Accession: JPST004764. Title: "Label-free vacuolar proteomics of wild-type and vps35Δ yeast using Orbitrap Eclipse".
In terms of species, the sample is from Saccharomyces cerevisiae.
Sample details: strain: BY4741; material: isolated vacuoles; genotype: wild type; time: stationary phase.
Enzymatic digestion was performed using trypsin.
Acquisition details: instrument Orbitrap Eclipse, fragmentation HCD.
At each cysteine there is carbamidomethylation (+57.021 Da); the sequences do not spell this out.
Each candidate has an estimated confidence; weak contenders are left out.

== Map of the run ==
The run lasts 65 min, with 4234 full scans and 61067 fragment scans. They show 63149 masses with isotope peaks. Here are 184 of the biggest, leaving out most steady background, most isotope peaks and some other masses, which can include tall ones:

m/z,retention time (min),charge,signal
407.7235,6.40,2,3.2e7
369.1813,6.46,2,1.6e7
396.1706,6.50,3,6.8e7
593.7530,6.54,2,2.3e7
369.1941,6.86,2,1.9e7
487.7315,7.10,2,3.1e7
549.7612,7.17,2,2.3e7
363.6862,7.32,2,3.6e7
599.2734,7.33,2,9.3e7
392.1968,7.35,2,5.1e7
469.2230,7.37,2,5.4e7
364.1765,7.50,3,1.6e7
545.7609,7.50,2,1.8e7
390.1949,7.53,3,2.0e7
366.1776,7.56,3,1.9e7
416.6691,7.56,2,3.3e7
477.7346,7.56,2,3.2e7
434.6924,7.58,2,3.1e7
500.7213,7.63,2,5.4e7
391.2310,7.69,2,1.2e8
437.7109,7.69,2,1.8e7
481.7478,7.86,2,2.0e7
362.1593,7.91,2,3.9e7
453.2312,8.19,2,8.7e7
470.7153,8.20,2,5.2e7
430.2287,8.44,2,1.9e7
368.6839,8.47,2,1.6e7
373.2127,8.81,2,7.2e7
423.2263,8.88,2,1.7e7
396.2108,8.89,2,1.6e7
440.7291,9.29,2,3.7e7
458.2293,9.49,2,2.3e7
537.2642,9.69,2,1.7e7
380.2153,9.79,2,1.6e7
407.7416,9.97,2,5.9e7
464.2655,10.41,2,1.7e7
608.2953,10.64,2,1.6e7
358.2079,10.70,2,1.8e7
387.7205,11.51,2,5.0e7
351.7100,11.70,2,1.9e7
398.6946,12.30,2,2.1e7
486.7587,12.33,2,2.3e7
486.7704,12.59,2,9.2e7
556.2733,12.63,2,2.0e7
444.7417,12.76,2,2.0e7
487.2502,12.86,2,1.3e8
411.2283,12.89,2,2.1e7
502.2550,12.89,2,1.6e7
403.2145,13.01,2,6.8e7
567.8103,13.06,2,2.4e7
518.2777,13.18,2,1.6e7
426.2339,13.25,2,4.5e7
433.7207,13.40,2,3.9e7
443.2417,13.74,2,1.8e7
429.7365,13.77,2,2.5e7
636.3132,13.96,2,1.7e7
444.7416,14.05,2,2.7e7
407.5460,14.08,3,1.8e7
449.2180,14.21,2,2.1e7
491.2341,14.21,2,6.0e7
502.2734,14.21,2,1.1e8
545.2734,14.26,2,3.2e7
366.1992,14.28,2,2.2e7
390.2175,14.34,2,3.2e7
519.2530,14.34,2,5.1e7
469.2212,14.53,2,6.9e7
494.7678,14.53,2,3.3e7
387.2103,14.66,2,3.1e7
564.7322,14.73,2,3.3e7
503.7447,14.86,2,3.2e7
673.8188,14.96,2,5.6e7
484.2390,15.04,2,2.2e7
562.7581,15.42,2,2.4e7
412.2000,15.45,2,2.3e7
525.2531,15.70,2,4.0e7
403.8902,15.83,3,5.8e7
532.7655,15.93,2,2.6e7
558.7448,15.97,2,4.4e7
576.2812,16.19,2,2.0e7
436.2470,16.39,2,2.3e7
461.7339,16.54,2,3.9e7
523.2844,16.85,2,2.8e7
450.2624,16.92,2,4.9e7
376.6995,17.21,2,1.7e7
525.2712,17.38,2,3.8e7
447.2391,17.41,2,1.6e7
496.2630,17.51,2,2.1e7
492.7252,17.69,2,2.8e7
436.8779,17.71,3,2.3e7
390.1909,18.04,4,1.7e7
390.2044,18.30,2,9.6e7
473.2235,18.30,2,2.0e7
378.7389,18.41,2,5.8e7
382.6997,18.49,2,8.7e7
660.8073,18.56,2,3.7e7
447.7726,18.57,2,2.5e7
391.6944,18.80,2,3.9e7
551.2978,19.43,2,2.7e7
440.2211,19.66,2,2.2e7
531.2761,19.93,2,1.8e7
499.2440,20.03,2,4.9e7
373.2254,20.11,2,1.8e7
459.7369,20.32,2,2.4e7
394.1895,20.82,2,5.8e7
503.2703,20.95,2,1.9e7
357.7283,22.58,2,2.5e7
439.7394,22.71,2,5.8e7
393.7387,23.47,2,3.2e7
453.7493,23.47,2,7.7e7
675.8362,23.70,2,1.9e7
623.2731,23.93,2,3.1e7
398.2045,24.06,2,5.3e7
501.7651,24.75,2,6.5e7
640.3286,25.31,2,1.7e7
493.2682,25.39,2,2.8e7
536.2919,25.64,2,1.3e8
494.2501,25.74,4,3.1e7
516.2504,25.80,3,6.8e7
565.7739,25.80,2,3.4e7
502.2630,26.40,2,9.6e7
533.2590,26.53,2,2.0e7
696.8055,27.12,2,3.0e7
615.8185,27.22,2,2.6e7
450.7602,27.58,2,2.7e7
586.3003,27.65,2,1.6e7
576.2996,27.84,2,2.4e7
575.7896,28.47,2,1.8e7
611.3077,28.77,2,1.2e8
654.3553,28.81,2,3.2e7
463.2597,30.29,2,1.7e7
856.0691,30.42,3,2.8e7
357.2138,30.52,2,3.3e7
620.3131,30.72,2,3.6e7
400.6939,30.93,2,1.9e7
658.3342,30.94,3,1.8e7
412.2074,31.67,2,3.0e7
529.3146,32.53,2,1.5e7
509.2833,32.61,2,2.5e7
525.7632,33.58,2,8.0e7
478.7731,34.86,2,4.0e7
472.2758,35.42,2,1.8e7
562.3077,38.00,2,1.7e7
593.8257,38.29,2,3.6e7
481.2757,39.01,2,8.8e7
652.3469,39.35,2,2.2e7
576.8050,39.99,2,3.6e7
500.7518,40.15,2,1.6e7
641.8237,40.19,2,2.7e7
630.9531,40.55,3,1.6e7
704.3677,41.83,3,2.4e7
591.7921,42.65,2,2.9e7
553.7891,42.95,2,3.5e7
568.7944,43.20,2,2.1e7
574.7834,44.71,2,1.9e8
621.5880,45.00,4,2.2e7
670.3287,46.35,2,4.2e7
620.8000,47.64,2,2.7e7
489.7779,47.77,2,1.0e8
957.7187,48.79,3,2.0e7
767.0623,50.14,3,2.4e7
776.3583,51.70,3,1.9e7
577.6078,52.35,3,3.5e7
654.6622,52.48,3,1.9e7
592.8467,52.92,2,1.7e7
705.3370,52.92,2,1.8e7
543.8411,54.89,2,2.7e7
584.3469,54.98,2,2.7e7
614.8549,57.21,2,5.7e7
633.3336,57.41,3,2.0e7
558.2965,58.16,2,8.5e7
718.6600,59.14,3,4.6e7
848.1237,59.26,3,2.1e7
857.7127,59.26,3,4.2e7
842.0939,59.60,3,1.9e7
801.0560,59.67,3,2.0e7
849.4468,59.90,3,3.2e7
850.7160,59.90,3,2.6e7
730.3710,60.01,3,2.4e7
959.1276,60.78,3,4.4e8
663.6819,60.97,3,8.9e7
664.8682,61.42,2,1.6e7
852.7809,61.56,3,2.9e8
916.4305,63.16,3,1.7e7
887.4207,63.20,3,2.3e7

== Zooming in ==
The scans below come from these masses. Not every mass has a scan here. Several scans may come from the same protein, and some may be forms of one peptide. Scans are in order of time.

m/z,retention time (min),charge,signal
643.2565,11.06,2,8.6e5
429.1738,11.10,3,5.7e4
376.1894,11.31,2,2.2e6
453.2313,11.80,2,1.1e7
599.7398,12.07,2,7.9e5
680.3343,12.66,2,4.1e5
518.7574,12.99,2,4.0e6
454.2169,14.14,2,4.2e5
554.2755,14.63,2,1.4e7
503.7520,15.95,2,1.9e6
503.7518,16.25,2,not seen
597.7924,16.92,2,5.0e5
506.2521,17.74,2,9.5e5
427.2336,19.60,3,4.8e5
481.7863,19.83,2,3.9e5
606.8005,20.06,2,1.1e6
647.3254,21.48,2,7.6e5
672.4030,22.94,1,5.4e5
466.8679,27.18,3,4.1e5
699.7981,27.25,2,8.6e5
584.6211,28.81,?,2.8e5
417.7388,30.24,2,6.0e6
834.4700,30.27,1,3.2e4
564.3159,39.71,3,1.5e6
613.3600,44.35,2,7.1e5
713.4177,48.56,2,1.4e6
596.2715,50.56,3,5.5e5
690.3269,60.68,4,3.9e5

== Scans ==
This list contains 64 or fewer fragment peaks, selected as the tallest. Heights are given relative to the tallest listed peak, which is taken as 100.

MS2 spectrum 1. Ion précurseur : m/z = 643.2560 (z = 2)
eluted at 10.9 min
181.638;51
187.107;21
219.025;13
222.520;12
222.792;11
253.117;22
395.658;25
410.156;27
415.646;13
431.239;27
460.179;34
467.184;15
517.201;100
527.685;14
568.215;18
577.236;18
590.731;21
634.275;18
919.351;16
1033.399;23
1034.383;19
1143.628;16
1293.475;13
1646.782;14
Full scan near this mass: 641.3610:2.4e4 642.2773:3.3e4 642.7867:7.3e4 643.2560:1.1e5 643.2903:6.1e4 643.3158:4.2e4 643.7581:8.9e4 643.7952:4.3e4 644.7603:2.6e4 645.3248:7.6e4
Peptide: DVHDGHEENFS
ID confidence: 0.99
Annotated peaks: 517.201 (b9^2); 460.179 (b8^2); 395.658 (b7^2); 1033.399 (b9); 253.117 (y2); 590.731 (b10^2); 187.107 (a2); 919.351 (b8); 467.184 (b4)

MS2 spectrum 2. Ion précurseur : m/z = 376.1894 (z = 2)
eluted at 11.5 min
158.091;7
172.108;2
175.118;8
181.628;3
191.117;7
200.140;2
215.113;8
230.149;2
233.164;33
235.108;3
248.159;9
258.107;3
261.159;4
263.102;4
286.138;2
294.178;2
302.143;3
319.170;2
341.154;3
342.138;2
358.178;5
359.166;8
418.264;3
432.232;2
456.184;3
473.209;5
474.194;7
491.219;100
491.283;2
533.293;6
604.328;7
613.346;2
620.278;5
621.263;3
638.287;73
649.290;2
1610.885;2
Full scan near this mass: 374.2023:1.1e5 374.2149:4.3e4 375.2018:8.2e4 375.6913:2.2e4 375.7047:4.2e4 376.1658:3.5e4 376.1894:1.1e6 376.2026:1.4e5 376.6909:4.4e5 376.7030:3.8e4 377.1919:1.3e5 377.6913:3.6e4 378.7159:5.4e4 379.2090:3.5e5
Peptide: IFDGSGR
ID confidence: 0.98
Annotated peaks: 491.219 (y5); 638.287 (y6); 233.164 (a2); 215.113 (y2-NH3); 359.166 (y4-NH3); 175.118 (y1); 158.091 (y1-NH3); 474.194 (y5-NH3); 473.209 (y5-H2O); 358.178 (b3-H2O); 620.278 (y6-H2O); 263.102 (int. FD); 261.159 (b2); 302.143 (y3-NH3); 621.263 (y6-NH3); 235.108 (int. FD-CO); 319.170 (y3)

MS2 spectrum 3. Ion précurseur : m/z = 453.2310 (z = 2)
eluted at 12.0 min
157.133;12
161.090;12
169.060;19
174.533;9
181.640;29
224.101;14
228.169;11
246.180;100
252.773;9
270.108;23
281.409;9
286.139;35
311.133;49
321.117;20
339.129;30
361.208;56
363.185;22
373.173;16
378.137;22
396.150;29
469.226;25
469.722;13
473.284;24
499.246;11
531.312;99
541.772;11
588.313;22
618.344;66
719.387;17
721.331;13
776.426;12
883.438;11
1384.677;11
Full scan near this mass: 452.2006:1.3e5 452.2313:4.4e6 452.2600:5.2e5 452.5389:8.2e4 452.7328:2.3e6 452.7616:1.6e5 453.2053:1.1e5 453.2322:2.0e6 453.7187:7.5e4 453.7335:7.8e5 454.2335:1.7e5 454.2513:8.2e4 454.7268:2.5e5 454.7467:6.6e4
Peptide: EGTSGIDVK
ID confidence: 0.99
Annotated peaks: 246.180 (y2); 531.312 (y5); 618.344 (y6); 361.208 (y3); 286.139 (int. GID); 270.108 (b3-H2O); 169.060 (b2-H2O); 719.387 (y7); 373.173 (int. SGID); 228.169 (y2-H2O)

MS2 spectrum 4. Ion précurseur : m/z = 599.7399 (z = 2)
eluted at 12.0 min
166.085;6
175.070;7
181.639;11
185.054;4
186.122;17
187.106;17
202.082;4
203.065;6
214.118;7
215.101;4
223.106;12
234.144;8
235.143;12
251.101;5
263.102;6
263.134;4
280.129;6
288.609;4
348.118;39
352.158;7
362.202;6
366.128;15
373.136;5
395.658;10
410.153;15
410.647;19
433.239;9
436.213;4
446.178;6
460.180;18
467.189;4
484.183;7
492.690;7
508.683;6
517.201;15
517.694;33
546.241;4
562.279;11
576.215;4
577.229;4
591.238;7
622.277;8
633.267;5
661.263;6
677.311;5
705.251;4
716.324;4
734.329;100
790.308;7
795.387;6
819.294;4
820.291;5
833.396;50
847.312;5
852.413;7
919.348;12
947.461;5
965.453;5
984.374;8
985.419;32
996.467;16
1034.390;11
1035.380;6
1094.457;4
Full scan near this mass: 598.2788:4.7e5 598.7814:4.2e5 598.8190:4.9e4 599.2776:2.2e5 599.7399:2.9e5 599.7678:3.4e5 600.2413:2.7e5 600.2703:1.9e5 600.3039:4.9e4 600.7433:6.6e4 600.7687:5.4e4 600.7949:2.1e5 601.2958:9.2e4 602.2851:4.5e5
Relative to scan 1, the neutral mass is about 87.03 Da lighter. The peaks in common include that scan's b4, b7^2, b8, b8^2 and b9^2. Moved by the same mass: scan 1's y2 to 166.085 (y1 here).
Peptide: DVHDGHEENF
ID confidence: 0.99
Annotated peaks: 460.180 (b8^2); 187.106 (a2); 517.201 (b9^2); 919.348 (b8); 395.658 (b7^2); 984.374 (y8); 492.690 (y8^2); 484.183 (y8-NH3^2); 790.308 (b7); 352.158 (b3); 661.263 (b6); 166.085 (y1); 263.102 (y2-NH3); 280.129 (y2); 508.683 (b9-NH3^2); 633.267 (a6); 373.136 (int. EEN); 847.312 (y7); 215.101 (b2); 467.189 (b4)

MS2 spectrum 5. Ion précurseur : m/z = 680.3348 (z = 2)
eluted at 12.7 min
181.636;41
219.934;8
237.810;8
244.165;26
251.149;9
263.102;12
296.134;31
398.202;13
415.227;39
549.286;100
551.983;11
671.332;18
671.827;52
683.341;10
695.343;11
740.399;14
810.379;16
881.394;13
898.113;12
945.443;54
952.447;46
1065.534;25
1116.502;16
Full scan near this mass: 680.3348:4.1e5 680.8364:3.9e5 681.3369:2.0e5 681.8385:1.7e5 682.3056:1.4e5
Peptide: FDGSGRPIDNGPK
ID confidence: 0.85
Annotated peaks: 549.286 (y11^2); 945.443 (b9); 671.827 (p-NH3^2); 415.227 (y4); 244.165 (y2); 671.332 (p-H2O^2); 1116.502 (b11); 740.399 (y7); 398.202 (y4-NH3); 263.102 (b2)

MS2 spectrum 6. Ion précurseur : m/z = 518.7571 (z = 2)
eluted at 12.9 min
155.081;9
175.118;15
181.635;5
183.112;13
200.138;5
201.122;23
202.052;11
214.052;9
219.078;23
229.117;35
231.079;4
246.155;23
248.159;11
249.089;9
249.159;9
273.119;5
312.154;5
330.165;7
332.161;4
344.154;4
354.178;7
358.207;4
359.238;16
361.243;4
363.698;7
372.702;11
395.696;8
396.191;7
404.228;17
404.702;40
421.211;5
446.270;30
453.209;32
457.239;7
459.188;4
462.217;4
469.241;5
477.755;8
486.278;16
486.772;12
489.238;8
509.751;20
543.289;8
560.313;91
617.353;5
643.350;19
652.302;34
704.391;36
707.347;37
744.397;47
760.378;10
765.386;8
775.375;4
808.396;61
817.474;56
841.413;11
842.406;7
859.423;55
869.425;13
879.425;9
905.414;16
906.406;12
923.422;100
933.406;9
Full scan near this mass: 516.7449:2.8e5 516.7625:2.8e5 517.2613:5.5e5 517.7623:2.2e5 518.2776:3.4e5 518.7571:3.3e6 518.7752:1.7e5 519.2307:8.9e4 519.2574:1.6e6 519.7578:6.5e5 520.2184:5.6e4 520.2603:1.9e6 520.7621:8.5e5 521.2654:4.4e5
Peptide: IDTM(+15.99)NSIAR
ID confidence: 0.99
Annotated peaks: 923.422 (y8); 560.313 (y5); 808.396 (y7); 859.423 (y8-CH4SO); 744.397 (y7-CH4SO); 404.702 (y7^2); 707.347 (y6); 229.117 (b2); 453.209 (y8-H2O^2); 446.270 (y4); 246.155 (y2); 201.122 (a2); 509.751 (p-H2O^2); 643.350 (y6-CH4SO); 359.238 (y3); 905.414 (y8-H2O); 175.118 (y1); 372.702 (y7-CH4SO^2); 249.089 (int. TM(+15.99)); 395.696 (y7-H2O^2); 543.289 (y5-NH3); 396.191 (y7-NH3^2); 354.178 (y6^2); 330.165 (b3); 312.154 (b3-H2O); 462.217 (y8^2); 231.079 (int. TM(+15.99)-H2O); 459.188 (b4-H2O)

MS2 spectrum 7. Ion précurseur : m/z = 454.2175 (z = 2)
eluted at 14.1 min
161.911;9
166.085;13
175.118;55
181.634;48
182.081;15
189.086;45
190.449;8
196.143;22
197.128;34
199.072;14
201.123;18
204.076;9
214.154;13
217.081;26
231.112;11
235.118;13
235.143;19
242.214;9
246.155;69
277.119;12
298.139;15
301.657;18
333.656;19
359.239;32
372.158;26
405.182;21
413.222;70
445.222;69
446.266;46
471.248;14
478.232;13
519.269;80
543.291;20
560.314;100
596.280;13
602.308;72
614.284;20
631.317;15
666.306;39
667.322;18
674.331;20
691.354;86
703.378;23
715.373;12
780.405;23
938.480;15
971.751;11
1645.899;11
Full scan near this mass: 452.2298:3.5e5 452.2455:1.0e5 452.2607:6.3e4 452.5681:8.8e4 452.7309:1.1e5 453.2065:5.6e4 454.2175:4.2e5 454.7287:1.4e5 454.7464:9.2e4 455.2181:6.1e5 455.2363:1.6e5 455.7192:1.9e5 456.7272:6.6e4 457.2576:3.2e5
Relative to scan 6, the neutral mass is about 129.08 Da lighter. The peaks in common include that scan's y1, y2, y3, y4 and y5.
Peptide: DTMNSIAR
ID confidence: 0.99
Annotated peaks: 560.314 (y5); 691.354 (y6); 246.155 (y2); 175.118 (y1); 446.266 (y4); 189.086 (a2); 359.239 (y3); 217.081 (b2); 674.331 (y6-NH3); 543.291 (y5-NH3); 201.123 (int. SI); 199.072 (b2-H2O)

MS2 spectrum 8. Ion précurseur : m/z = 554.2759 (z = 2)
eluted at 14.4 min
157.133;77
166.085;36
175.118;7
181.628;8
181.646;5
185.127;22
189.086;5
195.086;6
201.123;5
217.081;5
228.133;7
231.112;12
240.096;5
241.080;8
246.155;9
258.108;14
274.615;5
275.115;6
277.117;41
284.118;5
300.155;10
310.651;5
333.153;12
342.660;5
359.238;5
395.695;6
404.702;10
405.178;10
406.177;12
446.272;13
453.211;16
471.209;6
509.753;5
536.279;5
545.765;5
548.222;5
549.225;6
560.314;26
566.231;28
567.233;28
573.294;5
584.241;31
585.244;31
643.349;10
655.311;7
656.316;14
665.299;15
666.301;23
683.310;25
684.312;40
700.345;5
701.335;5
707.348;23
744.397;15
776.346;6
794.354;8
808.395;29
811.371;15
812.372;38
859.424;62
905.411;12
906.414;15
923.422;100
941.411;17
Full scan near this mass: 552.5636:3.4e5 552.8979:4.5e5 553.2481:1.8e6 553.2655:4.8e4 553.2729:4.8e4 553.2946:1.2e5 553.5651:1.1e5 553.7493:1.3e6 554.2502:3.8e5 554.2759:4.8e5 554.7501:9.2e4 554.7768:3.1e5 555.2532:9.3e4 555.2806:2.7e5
Relative to scan 6, this peptide measures about 71.04 Da heavier. The peaks in common include scan 6's y2, y3, y4, y5, y6, y7, y7^2 and y8. Shifted by that mass: that scan's b2 to 300.155 (b3 here).
Peptide: AIDTM(+15.99)NSIAR
ID confidence: 0.99
Annotated peaks: 923.422 (y8); 157.133 (a2); 859.424 (y8-CH4SO); 808.395 (y7); 560.314 (y5); 707.348 (y6); 185.127 (b2); 453.211 (y8-H2O^2); 744.397 (y7-CH4SO); 446.272 (y4); 905.411 (y8-H2O); 643.349 (y6-CH4SO); 404.702 (y7^2); 300.155 (b3); 246.155 (y2); 175.118 (y1); 395.695 (y7-H2O^2); 359.238 (y3); 545.765 (p-NH3^2); 509.753 (y9-H2O^2)

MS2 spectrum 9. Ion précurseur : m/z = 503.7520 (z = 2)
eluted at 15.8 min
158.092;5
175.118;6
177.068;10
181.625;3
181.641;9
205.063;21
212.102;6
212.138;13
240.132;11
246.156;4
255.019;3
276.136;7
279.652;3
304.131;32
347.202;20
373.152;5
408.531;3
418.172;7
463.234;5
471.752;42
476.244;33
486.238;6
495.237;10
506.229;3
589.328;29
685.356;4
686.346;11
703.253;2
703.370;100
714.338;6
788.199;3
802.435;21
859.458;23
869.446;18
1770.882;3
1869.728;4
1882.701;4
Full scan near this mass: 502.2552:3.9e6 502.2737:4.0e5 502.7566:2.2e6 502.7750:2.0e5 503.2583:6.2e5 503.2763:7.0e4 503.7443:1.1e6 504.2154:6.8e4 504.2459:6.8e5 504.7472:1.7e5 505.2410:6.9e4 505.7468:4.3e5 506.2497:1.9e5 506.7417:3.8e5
Peptide: M(+15.99)GVNLETAR
ID confidence: 0.99
Annotated peaks: 703.370 (y6); 471.752 (p-CH4SO^2); 476.244 (y4); 304.131 (b3); 589.328 (y5); 859.458 (y8); 205.063 (b2); 802.435 (y7); 347.202 (y3); 686.346 (y6-NH3); 240.132 (b3-CH4SO); 177.068 (a2); 495.237 (p-NH3^2); 276.136 (a3); 418.172 (b4); 175.118 (y1); 158.092 (y1-NH3); 685.356 (y6-H2O); 246.156 (y2)

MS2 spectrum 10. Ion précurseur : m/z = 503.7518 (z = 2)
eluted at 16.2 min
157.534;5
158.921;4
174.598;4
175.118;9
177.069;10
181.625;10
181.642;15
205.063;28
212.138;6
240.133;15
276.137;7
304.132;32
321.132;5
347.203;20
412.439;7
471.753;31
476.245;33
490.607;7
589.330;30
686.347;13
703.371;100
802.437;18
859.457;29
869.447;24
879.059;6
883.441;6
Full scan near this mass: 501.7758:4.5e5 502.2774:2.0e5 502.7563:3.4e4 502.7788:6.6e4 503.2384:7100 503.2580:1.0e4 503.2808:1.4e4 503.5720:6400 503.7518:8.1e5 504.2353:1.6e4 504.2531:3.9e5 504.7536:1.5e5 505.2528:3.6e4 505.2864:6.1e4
Same precursor as scan 9 and at about the same time. Recurring here: scan 9's b3, y1, y3, y4, y5, y6, y7 and y8.
Peptide: M(+15.99)GVNLETAR
ID confidence: 0.99
Annotated peaks: 703.371 (y6); 476.245 (y4); 304.132 (b3); 471.753 (p-CH4SO^2); 589.330 (y5); 859.457 (y8); 205.063 (b2); 347.203 (y3); 802.437 (y7); 240.133 (b3-CH4SO); 686.347 (y6-NH3); 177.069 (a2); 175.118 (y1); 276.137 (a3)

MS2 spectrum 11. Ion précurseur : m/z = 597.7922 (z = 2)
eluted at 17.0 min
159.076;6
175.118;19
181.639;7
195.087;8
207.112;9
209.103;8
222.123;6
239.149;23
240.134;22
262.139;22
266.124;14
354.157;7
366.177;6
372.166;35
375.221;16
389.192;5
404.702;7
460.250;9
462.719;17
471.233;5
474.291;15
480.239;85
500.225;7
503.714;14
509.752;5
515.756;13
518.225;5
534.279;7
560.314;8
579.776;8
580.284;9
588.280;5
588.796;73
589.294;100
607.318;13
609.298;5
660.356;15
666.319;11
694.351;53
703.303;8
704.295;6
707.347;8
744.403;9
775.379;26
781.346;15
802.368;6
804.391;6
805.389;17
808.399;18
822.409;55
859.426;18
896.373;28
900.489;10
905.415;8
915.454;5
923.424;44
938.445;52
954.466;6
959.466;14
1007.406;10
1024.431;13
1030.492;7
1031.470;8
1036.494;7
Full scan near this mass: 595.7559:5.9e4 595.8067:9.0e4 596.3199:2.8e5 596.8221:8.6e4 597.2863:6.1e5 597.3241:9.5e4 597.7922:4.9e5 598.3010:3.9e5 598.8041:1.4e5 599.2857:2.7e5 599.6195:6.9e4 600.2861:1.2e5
Relative to scan 8, this peptide measures about 87.03 Da heavier. Shared peaks include that scan's y1, y5, y6, y7, y7^2 and y8.
Peptide: SAIDTM(+15.99)NSIAR
ID confidence: 0.90
Annotated peaks: 923.424 (y8); 175.118 (y1); 859.426 (y8-CH4SO); 808.399 (y7); 744.403 (y7-CH4SO); 560.314 (y5); 905.415 (y8-H2O); 707.347 (y6); 1036.494 (y9); 404.702 (y7^2); 159.076 (b2); 509.752 (y9-H2O^2)

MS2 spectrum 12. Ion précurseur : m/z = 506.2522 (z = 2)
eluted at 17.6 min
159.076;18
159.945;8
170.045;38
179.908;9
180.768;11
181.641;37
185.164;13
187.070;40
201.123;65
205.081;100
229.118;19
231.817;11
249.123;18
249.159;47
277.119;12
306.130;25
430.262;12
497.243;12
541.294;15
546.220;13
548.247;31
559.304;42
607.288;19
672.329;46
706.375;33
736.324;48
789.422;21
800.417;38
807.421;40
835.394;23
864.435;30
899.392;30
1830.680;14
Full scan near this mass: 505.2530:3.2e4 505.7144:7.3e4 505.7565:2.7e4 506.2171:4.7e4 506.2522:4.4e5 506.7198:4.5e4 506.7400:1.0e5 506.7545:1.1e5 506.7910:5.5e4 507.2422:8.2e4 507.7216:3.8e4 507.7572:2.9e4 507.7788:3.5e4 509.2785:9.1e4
Peptide: KTTVEFTGE
ID confidence: 0.99
Annotated peaks: 205.081 (y2); 559.304 (b5); 807.421 (b7); 187.070 (y2-H2O); 706.375 (b6); 864.435 (b8); 306.130 (y3); 789.422 (b7-H2O); 541.294 (b5-H2O); 430.262 (b4); 497.243 (p-H2O^2)

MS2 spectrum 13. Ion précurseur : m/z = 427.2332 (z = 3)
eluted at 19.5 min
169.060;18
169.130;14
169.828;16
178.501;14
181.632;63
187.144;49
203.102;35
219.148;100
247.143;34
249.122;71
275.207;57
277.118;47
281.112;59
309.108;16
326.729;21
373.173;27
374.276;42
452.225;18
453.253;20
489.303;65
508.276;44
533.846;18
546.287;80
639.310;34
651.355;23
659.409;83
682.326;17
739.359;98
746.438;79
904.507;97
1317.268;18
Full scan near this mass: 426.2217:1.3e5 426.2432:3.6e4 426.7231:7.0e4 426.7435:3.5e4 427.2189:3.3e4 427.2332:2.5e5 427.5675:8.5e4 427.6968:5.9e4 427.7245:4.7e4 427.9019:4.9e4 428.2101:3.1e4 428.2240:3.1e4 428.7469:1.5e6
Peptide: VFEGTSGIDVKK
ID confidence: 0.99
Annotated peaks: 219.148 (a2); 904.507 (y9); 659.409 (y6); 746.438 (y7); 249.122 (int. FE-CO); 489.303 (y4); 275.207 (y2); 277.118 (int. FE); 508.276 (y10-H2O^2); 374.276 (y3); 247.143 (b2); 373.173 (int. SGID)

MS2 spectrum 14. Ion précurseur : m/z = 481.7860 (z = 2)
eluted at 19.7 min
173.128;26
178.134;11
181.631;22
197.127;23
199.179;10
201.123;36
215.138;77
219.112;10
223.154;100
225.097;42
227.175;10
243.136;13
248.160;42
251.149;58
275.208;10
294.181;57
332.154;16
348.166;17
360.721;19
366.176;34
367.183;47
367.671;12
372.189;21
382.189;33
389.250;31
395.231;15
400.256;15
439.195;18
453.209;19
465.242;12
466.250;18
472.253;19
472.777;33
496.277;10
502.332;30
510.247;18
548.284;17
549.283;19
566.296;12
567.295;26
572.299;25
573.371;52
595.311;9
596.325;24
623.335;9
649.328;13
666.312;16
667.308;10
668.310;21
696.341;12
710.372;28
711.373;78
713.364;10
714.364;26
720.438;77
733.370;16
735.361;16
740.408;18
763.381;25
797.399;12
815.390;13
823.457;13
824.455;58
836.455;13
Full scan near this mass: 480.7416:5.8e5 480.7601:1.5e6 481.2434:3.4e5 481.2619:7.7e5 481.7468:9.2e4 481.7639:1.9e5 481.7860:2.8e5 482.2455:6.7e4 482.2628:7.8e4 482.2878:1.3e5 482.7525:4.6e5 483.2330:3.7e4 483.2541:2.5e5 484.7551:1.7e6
Peptide: ELFAINKK
ID confidence: 0.95
Annotated peaks: 215.138 (a2); 720.438 (y6); 573.371 (y5); 472.777 (p-H2O^2); 389.250 (y3); 502.332 (y4); 372.189 (b3-H2O); 360.721 (y6^2); 243.136 (b2); 275.208 (y2)

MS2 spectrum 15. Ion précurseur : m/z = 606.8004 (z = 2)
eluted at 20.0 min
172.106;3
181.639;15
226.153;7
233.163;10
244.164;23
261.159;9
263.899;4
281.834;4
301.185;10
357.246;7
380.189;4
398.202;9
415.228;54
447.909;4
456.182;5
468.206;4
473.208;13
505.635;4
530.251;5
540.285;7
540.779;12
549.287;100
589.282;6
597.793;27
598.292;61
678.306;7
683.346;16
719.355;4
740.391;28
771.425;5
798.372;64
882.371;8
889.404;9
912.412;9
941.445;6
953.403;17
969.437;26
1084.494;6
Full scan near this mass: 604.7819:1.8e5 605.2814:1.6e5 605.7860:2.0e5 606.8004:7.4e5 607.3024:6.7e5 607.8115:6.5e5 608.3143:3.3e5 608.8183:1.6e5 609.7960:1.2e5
Against scan 5, this peptide measures about 147.07 Da lighter. Shared peaks include scan 5's y2, y4, y7 and y11^2. Shifted by that mass: that scan's b9 to 798.372 (b8 here), b11 to 969.437 (b10 here).
Peptide: DGSGRPIDNGPK
ID confidence: 0.99
Annotated peaks: 549.287 (y11^2); 798.372 (b8); 598.292 (p-NH3^2); 415.228 (y4); 740.391 (y7); 597.793 (p-H2O^2); 969.437 (b10); 244.164 (y2); 683.346 (b7); 473.208 (b5); 540.779 (y11-NH3^2); 301.185 (y3); 398.202 (y4-NH3); 912.412 (b9); 226.153 (y2-H2O); 540.285 (y11-H2O^2); 941.445 (a10); 456.182 (b5-NH3); 530.251 (y5)

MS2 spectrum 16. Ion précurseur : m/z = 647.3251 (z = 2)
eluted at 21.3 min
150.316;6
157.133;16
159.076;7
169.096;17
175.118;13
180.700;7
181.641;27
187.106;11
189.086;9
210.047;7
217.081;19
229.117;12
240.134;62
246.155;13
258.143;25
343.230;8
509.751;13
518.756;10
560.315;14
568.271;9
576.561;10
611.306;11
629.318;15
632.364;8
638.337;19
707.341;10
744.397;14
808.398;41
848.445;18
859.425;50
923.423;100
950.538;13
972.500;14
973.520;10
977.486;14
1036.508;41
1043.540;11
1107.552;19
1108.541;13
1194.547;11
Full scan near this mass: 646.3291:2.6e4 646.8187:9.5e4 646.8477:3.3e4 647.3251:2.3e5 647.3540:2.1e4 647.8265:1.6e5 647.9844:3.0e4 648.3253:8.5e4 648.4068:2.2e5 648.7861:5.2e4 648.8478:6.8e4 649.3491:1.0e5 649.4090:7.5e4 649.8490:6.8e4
Compared with scan 11, the neutral mass is about 99.07 Da heavier. The peaks in common include that scan's y1, y5, y6, y7, y8 and y9. Shifted by that mass: scan 11's b2 to 258.143 (b3 here).
Peptide: VSAIDTM(+15.99)NSIAR
ID confidence: 0.99
Annotated peaks: 923.423 (y8); 240.134 (b3-H2O); 859.425 (y8-CH4SO); 808.398 (y7); 1036.508 (y9); 258.143 (b3); 217.081 (int. DT); 1107.552 (y10); 169.096 (b2-H2O); 560.315 (y5); 744.397 (y7-CH4SO); 972.500 (y9-CH4SO); 246.155 (y2); 175.118 (y1); 509.751 (y9-H2O^2); 229.117 (int. ID); 1043.540 (y10-CH4SO); 187.106 (b2); 707.341 (y6); 518.756 (y9^2); 189.086 (int. DT-CO); 159.076 (int. SA)

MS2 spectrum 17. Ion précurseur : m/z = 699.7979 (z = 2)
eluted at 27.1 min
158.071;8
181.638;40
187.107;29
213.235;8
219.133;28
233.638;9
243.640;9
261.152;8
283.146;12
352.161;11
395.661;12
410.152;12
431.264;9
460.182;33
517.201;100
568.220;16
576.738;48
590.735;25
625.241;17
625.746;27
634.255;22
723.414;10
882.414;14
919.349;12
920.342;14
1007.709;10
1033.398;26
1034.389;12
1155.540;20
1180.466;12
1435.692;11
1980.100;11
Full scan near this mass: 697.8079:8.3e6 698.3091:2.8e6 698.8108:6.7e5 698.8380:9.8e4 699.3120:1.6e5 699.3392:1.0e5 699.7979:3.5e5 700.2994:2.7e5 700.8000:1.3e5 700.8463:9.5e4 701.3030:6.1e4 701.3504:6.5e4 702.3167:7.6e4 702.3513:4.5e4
Compared with scan 1, this peptide measures about 113.08 Da heavier. Recurring here: scan 1's b7^2, b8, b8^2, b9, b9^2 and b10^2.
Peptide: DVHDGHEENFSI
ID confidence: 0.99
Annotated peaks: 517.201 (b9^2); 460.182 (b8^2); 187.107 (a2); 219.133 (y2); 625.746 (b11-NH3^2); 1033.398 (b9); 590.735 (b10^2); 634.255 (b11^2); 625.241 (b11-H2O^2); 1180.466 (b10); 919.349 (b8); 395.661 (b7^2); 352.161 (b3)

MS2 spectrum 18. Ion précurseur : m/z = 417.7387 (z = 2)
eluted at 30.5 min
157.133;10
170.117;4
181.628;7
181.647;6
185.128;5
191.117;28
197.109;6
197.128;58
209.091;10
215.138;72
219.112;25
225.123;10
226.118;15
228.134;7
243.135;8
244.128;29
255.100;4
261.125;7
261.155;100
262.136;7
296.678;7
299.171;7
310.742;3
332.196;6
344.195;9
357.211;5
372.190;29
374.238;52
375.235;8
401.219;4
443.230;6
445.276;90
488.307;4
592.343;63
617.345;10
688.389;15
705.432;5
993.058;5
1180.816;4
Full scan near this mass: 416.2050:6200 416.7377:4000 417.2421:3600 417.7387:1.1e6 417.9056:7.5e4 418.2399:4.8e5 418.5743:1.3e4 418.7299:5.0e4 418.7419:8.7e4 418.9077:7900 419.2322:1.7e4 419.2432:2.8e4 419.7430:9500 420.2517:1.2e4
Against scan 14, the neutral mass is about 128.09 Da lighter. The peaks in common include that scan's b2. Shifted by that mass, divided by the ion's charge: that scan's y3 to 261.155 (y2 here), y4 to 374.238 (y3 here), y5 to 445.276 (y4 here), y6 to 592.343 (y5 here), y6^2 to 296.678 (y5^2 here).
Peptide: ELFAINK
ID confidence: 0.99
Annotated peaks: 261.155 (y2); 445.276 (y4); 215.138 (a2); 592.343 (y5); 374.238 (y3); 372.190 (b3-H2O); 244.128 (y2-NH3); 191.117 (int. FA-CO); 219.112 (int. FA); 225.123 (b2-H2O); 157.133 (int. AI-CO); 243.135 (b2); 296.678 (y5^2); 299.171 (int. AIN); 228.134 (int. IN); 332.196 (int. LFA); 443.230 (b4-H2O); 357.211 (y3-NH3); 705.432 (y6); 185.128 (int. AI)

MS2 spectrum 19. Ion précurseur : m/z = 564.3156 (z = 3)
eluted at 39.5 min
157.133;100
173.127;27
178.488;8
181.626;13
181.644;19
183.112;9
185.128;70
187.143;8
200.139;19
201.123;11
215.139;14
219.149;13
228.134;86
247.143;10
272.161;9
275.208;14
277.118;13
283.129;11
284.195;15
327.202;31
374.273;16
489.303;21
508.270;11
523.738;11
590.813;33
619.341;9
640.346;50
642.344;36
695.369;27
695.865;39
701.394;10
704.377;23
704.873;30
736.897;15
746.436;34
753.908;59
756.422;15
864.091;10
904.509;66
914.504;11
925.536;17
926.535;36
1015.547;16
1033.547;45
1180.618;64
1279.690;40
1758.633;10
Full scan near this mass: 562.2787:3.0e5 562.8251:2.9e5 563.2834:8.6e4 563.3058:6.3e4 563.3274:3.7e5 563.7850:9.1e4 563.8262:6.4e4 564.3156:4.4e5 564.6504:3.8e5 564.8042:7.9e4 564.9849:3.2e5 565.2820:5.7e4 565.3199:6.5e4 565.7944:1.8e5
Against scan 13, the neutral mass is about 411.25 Da heavier. Shared peaks include that scan's y2, y3, y4, y7 and y9.
Peptide: AIVQVFEGTSGIDVKK
ID confidence: 0.99
Annotated peaks: 157.133 (a2); 228.134 (int. VQ); 185.128 (b2); 904.509 (y9); 1180.618 (y11); 753.908 (y14^2); 640.346 (y12^2); 1033.547 (y10); 1279.690 (y12); 695.865 (y13-NH3^2); 746.436 (y7); 590.813 (y11^2); 327.202 (int. VQV); 704.873 (y13^2 13C); 695.369 (y13-H2O^2); 704.377 (y13^2); 489.303 (y4); 200.139 (int. VQ-CO); 1015.547 (y10-H2O); 374.273 (y3); 284.195 (b3); 275.208 (y2); 277.118 (int. FE); 219.149 (int. VF-CO); 508.270 (y10-H2O^2); 247.143 (int. VF)

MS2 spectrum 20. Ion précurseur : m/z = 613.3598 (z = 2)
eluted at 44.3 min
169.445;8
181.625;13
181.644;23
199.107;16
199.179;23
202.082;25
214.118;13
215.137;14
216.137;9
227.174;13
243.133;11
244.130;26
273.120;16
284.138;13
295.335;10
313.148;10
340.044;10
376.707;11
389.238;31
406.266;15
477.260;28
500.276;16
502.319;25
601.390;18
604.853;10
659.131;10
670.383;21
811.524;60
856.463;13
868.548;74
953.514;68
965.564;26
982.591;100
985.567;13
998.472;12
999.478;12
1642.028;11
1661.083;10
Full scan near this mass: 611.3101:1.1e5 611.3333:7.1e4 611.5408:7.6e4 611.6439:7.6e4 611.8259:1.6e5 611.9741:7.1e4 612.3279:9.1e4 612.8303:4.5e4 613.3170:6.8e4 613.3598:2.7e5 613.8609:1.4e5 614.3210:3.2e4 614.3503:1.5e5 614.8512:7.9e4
Peptide: SGVNGPLVILEK
ID confidence: 0.99
Annotated peaks: 982.591 (y9); 868.548 (y8); 811.524 (y7); 389.238 (y3); 965.564 (y9-NH3); 244.130 (b3); 502.319 (y4); 199.179 (int. IL-CO); 601.390 (y5); 406.266 (y7^2); 215.137 (int. LE-CO); 227.174 (int. IL); 214.118 (int. VN); 243.133 (int. LE); 604.853 (p-NH3^2); 216.137 (a3)

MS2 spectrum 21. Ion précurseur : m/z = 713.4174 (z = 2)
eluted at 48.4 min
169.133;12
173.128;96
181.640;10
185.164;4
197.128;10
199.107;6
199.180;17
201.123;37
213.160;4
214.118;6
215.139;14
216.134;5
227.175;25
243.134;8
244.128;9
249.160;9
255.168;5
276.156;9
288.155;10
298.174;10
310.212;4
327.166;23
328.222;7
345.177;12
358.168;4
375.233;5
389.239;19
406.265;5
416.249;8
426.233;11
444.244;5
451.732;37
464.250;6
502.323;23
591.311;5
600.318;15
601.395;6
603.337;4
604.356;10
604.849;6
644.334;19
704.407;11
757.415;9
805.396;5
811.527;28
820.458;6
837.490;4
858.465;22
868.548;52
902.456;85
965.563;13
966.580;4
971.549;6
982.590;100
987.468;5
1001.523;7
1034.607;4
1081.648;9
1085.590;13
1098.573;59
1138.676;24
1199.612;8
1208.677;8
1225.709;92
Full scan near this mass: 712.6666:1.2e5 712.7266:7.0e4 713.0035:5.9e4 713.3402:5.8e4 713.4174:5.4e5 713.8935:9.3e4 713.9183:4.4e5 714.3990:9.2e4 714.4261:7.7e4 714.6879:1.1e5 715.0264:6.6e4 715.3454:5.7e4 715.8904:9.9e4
Against scan 20, the neutral mass is about 200.12 Da heavier. The peaks in common include that scan's y3, y4, y5, y7, y7^2, y8 and y9. Shifted by that mass: that scan's b3 to 444.244 (b5 here).
Peptide: TVSGVNGPLVILEK
ID confidence: 0.99
Annotated peaks: 982.590 (y9); 173.128 (a2); 1225.709 (y12); 868.548 (y8); 201.123 (b2); 811.527 (y7); 227.175 (int. IL); 1138.676 (y11); 327.166 (b4-H2O); 502.323 (y4); 389.239 (y3); 199.180 (int. IL-CO); 215.139 (int. LE-CO); 965.563 (y9-NH3); 345.177 (b4); 426.233 (b5-H2O); 704.407 (p-H2O^2); 288.155 (b3); 604.356 (y12-H2O^2); 1081.648 (y10); 244.128 (int. VSG); 276.156 (y2); 416.249 (a5); 1208.677 (y12-NH3); 243.134 (int. LE); 601.395 (y5); 604.849 (y12-NH3^2); 214.118 (int. VN); 406.265 (y7^2); 444.244 (b5); 213.160 (int. LV); 310.212 (int. PLV); 358.168 (int. SGVN); 185.164 (int. LV-CO)

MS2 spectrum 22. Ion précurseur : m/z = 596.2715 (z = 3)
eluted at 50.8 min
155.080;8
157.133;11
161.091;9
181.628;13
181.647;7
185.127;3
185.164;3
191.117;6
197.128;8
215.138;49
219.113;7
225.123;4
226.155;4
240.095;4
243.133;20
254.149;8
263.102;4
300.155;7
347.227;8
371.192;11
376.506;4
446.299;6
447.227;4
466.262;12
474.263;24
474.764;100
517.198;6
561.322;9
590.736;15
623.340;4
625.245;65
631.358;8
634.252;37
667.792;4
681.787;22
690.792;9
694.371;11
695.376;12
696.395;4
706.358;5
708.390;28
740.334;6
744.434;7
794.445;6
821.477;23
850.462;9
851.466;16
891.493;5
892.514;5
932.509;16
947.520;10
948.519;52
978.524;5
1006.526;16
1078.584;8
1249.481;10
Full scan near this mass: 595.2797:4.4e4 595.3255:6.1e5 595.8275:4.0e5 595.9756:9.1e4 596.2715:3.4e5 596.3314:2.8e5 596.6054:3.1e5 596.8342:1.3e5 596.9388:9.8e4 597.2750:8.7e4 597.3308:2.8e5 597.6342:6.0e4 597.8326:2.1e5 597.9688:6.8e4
Compared with scan 17, the neutral mass is about 388.21 Da heavier. The peaks in common include that scan's b9^2, b10^2 and b11^2.
Peptide: DVHDGHEENFSIVFAA
ID confidence: 0.85
Annotated peaks: 625.245 (b11-H2O^2); 634.252 (b11^2); 681.787 (b12-H2O^2); 590.736 (b10^2); 1249.481 (b11-H2O); 690.792 (b12^2); 161.091 (y2); 517.198 (b9^2); 740.334 (b13^2)

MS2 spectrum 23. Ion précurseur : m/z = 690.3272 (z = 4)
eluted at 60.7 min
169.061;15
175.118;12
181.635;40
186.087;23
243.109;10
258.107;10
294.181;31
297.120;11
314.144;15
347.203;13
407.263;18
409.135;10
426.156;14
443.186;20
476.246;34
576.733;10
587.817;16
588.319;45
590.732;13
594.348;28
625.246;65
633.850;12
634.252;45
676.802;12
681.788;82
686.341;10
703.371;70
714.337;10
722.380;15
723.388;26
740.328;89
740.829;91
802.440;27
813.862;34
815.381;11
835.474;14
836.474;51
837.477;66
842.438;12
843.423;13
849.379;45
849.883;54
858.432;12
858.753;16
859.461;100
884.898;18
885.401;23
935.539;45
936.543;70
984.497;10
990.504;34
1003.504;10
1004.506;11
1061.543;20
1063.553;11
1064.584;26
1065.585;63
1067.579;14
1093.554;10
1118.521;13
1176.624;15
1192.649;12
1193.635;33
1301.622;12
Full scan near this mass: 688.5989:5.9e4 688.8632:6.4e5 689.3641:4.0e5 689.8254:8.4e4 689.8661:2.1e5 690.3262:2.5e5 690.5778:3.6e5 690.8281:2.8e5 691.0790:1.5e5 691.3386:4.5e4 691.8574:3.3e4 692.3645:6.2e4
Relative to scan 22, this peptide measures about 971.49 Da heavier. Recurring here: that scan's b10^2, b11^2 and b13^2.
Peptide: DVHDGHEENFSIVFAAMGVNLETAR
ID confidence: 0.99
Annotated peaks: 859.461 (y8); 740.829 (b13^2 13C); 740.328 (b13^2); 681.788 (b12-H2O^2); 703.371 (y6); 625.246 (b11-H2O^2); 849.883 (b15^2 13C); 849.379 (b15^2); 634.252 (b11^2); 813.862 (b14^2); 476.246 (y4); 990.504 (y9); 802.440 (y7); 885.401 (b16^2 13C); 1061.543 (y10); 884.898 (b16^2); 347.203 (y3); 590.732 (b10^2); 842.438 (y8-NH3); 175.118 (y1); 686.341 (y6-NH3)

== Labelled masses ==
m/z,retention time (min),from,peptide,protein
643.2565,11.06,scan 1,DVHDGHEENFS,VMA2
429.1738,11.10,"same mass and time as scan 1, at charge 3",DVHDGHEENFS,VMA2
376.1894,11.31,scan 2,IFDGSGR,VMA2
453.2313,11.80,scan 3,EGTSGIDVK,VMA2
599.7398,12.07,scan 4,DVHDGHEENF,VMA2
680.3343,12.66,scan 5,FDGSGRPIDNGPK,VMA2
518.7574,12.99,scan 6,IDTM(+15.99)NSIAR,VMA2
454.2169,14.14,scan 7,DTMNSIAR,VMA2
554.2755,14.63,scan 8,AIDTM(+15.99)NSIAR,VMA2
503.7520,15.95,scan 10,M(+15.99)GVNLETAR,VMA2
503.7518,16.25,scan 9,M(+15.99)GVNLETAR,VMA2
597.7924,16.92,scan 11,SAIDTM(+15.99)NSIAR,VMA2
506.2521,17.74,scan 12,KTTVEFTGE,VMA2
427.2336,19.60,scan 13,VFEGTSGIDVKK,VMA2
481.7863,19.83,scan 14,ELFAINKK,VMA2
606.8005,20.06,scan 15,DGSGRPIDNGPK,VMA2
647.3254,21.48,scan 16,VSAIDTM(+15.99)NSIAR,VMA2
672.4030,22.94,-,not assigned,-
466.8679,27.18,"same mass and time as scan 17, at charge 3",DVHDGHEENFSI,VMA2
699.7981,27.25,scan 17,DVHDGHEENFSI,VMA2
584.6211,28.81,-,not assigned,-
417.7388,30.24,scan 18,ELFAINK,VMA2
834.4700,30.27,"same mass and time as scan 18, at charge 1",ELFAINK,VMA2
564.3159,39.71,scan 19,AIVQVFEGTSGIDVKK,VMA2
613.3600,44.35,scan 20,SGVNGPLVILEK,VMA2
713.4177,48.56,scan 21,TVSGVNGPLVILEK,VMA2
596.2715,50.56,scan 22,DVHDGHEENFSIVFAA,VMA2
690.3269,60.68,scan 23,DVHDGHEENFSIVFAAMGVNLETAR,VMA2

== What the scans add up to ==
- Scans 1, 2, 3, 4, 5, 6, 7, 8, 9, 10, 11, 12, 13, 14, 15, 16, 17, 18, 19, 20, 21, 22 and 23: 22 peptides of V-type proton ATPase subunit B (VMA2, P16140). These scans cover residues 7-14, 30-43, 75-98, 112-125, 155-166 and 199-223 of its 517 residues.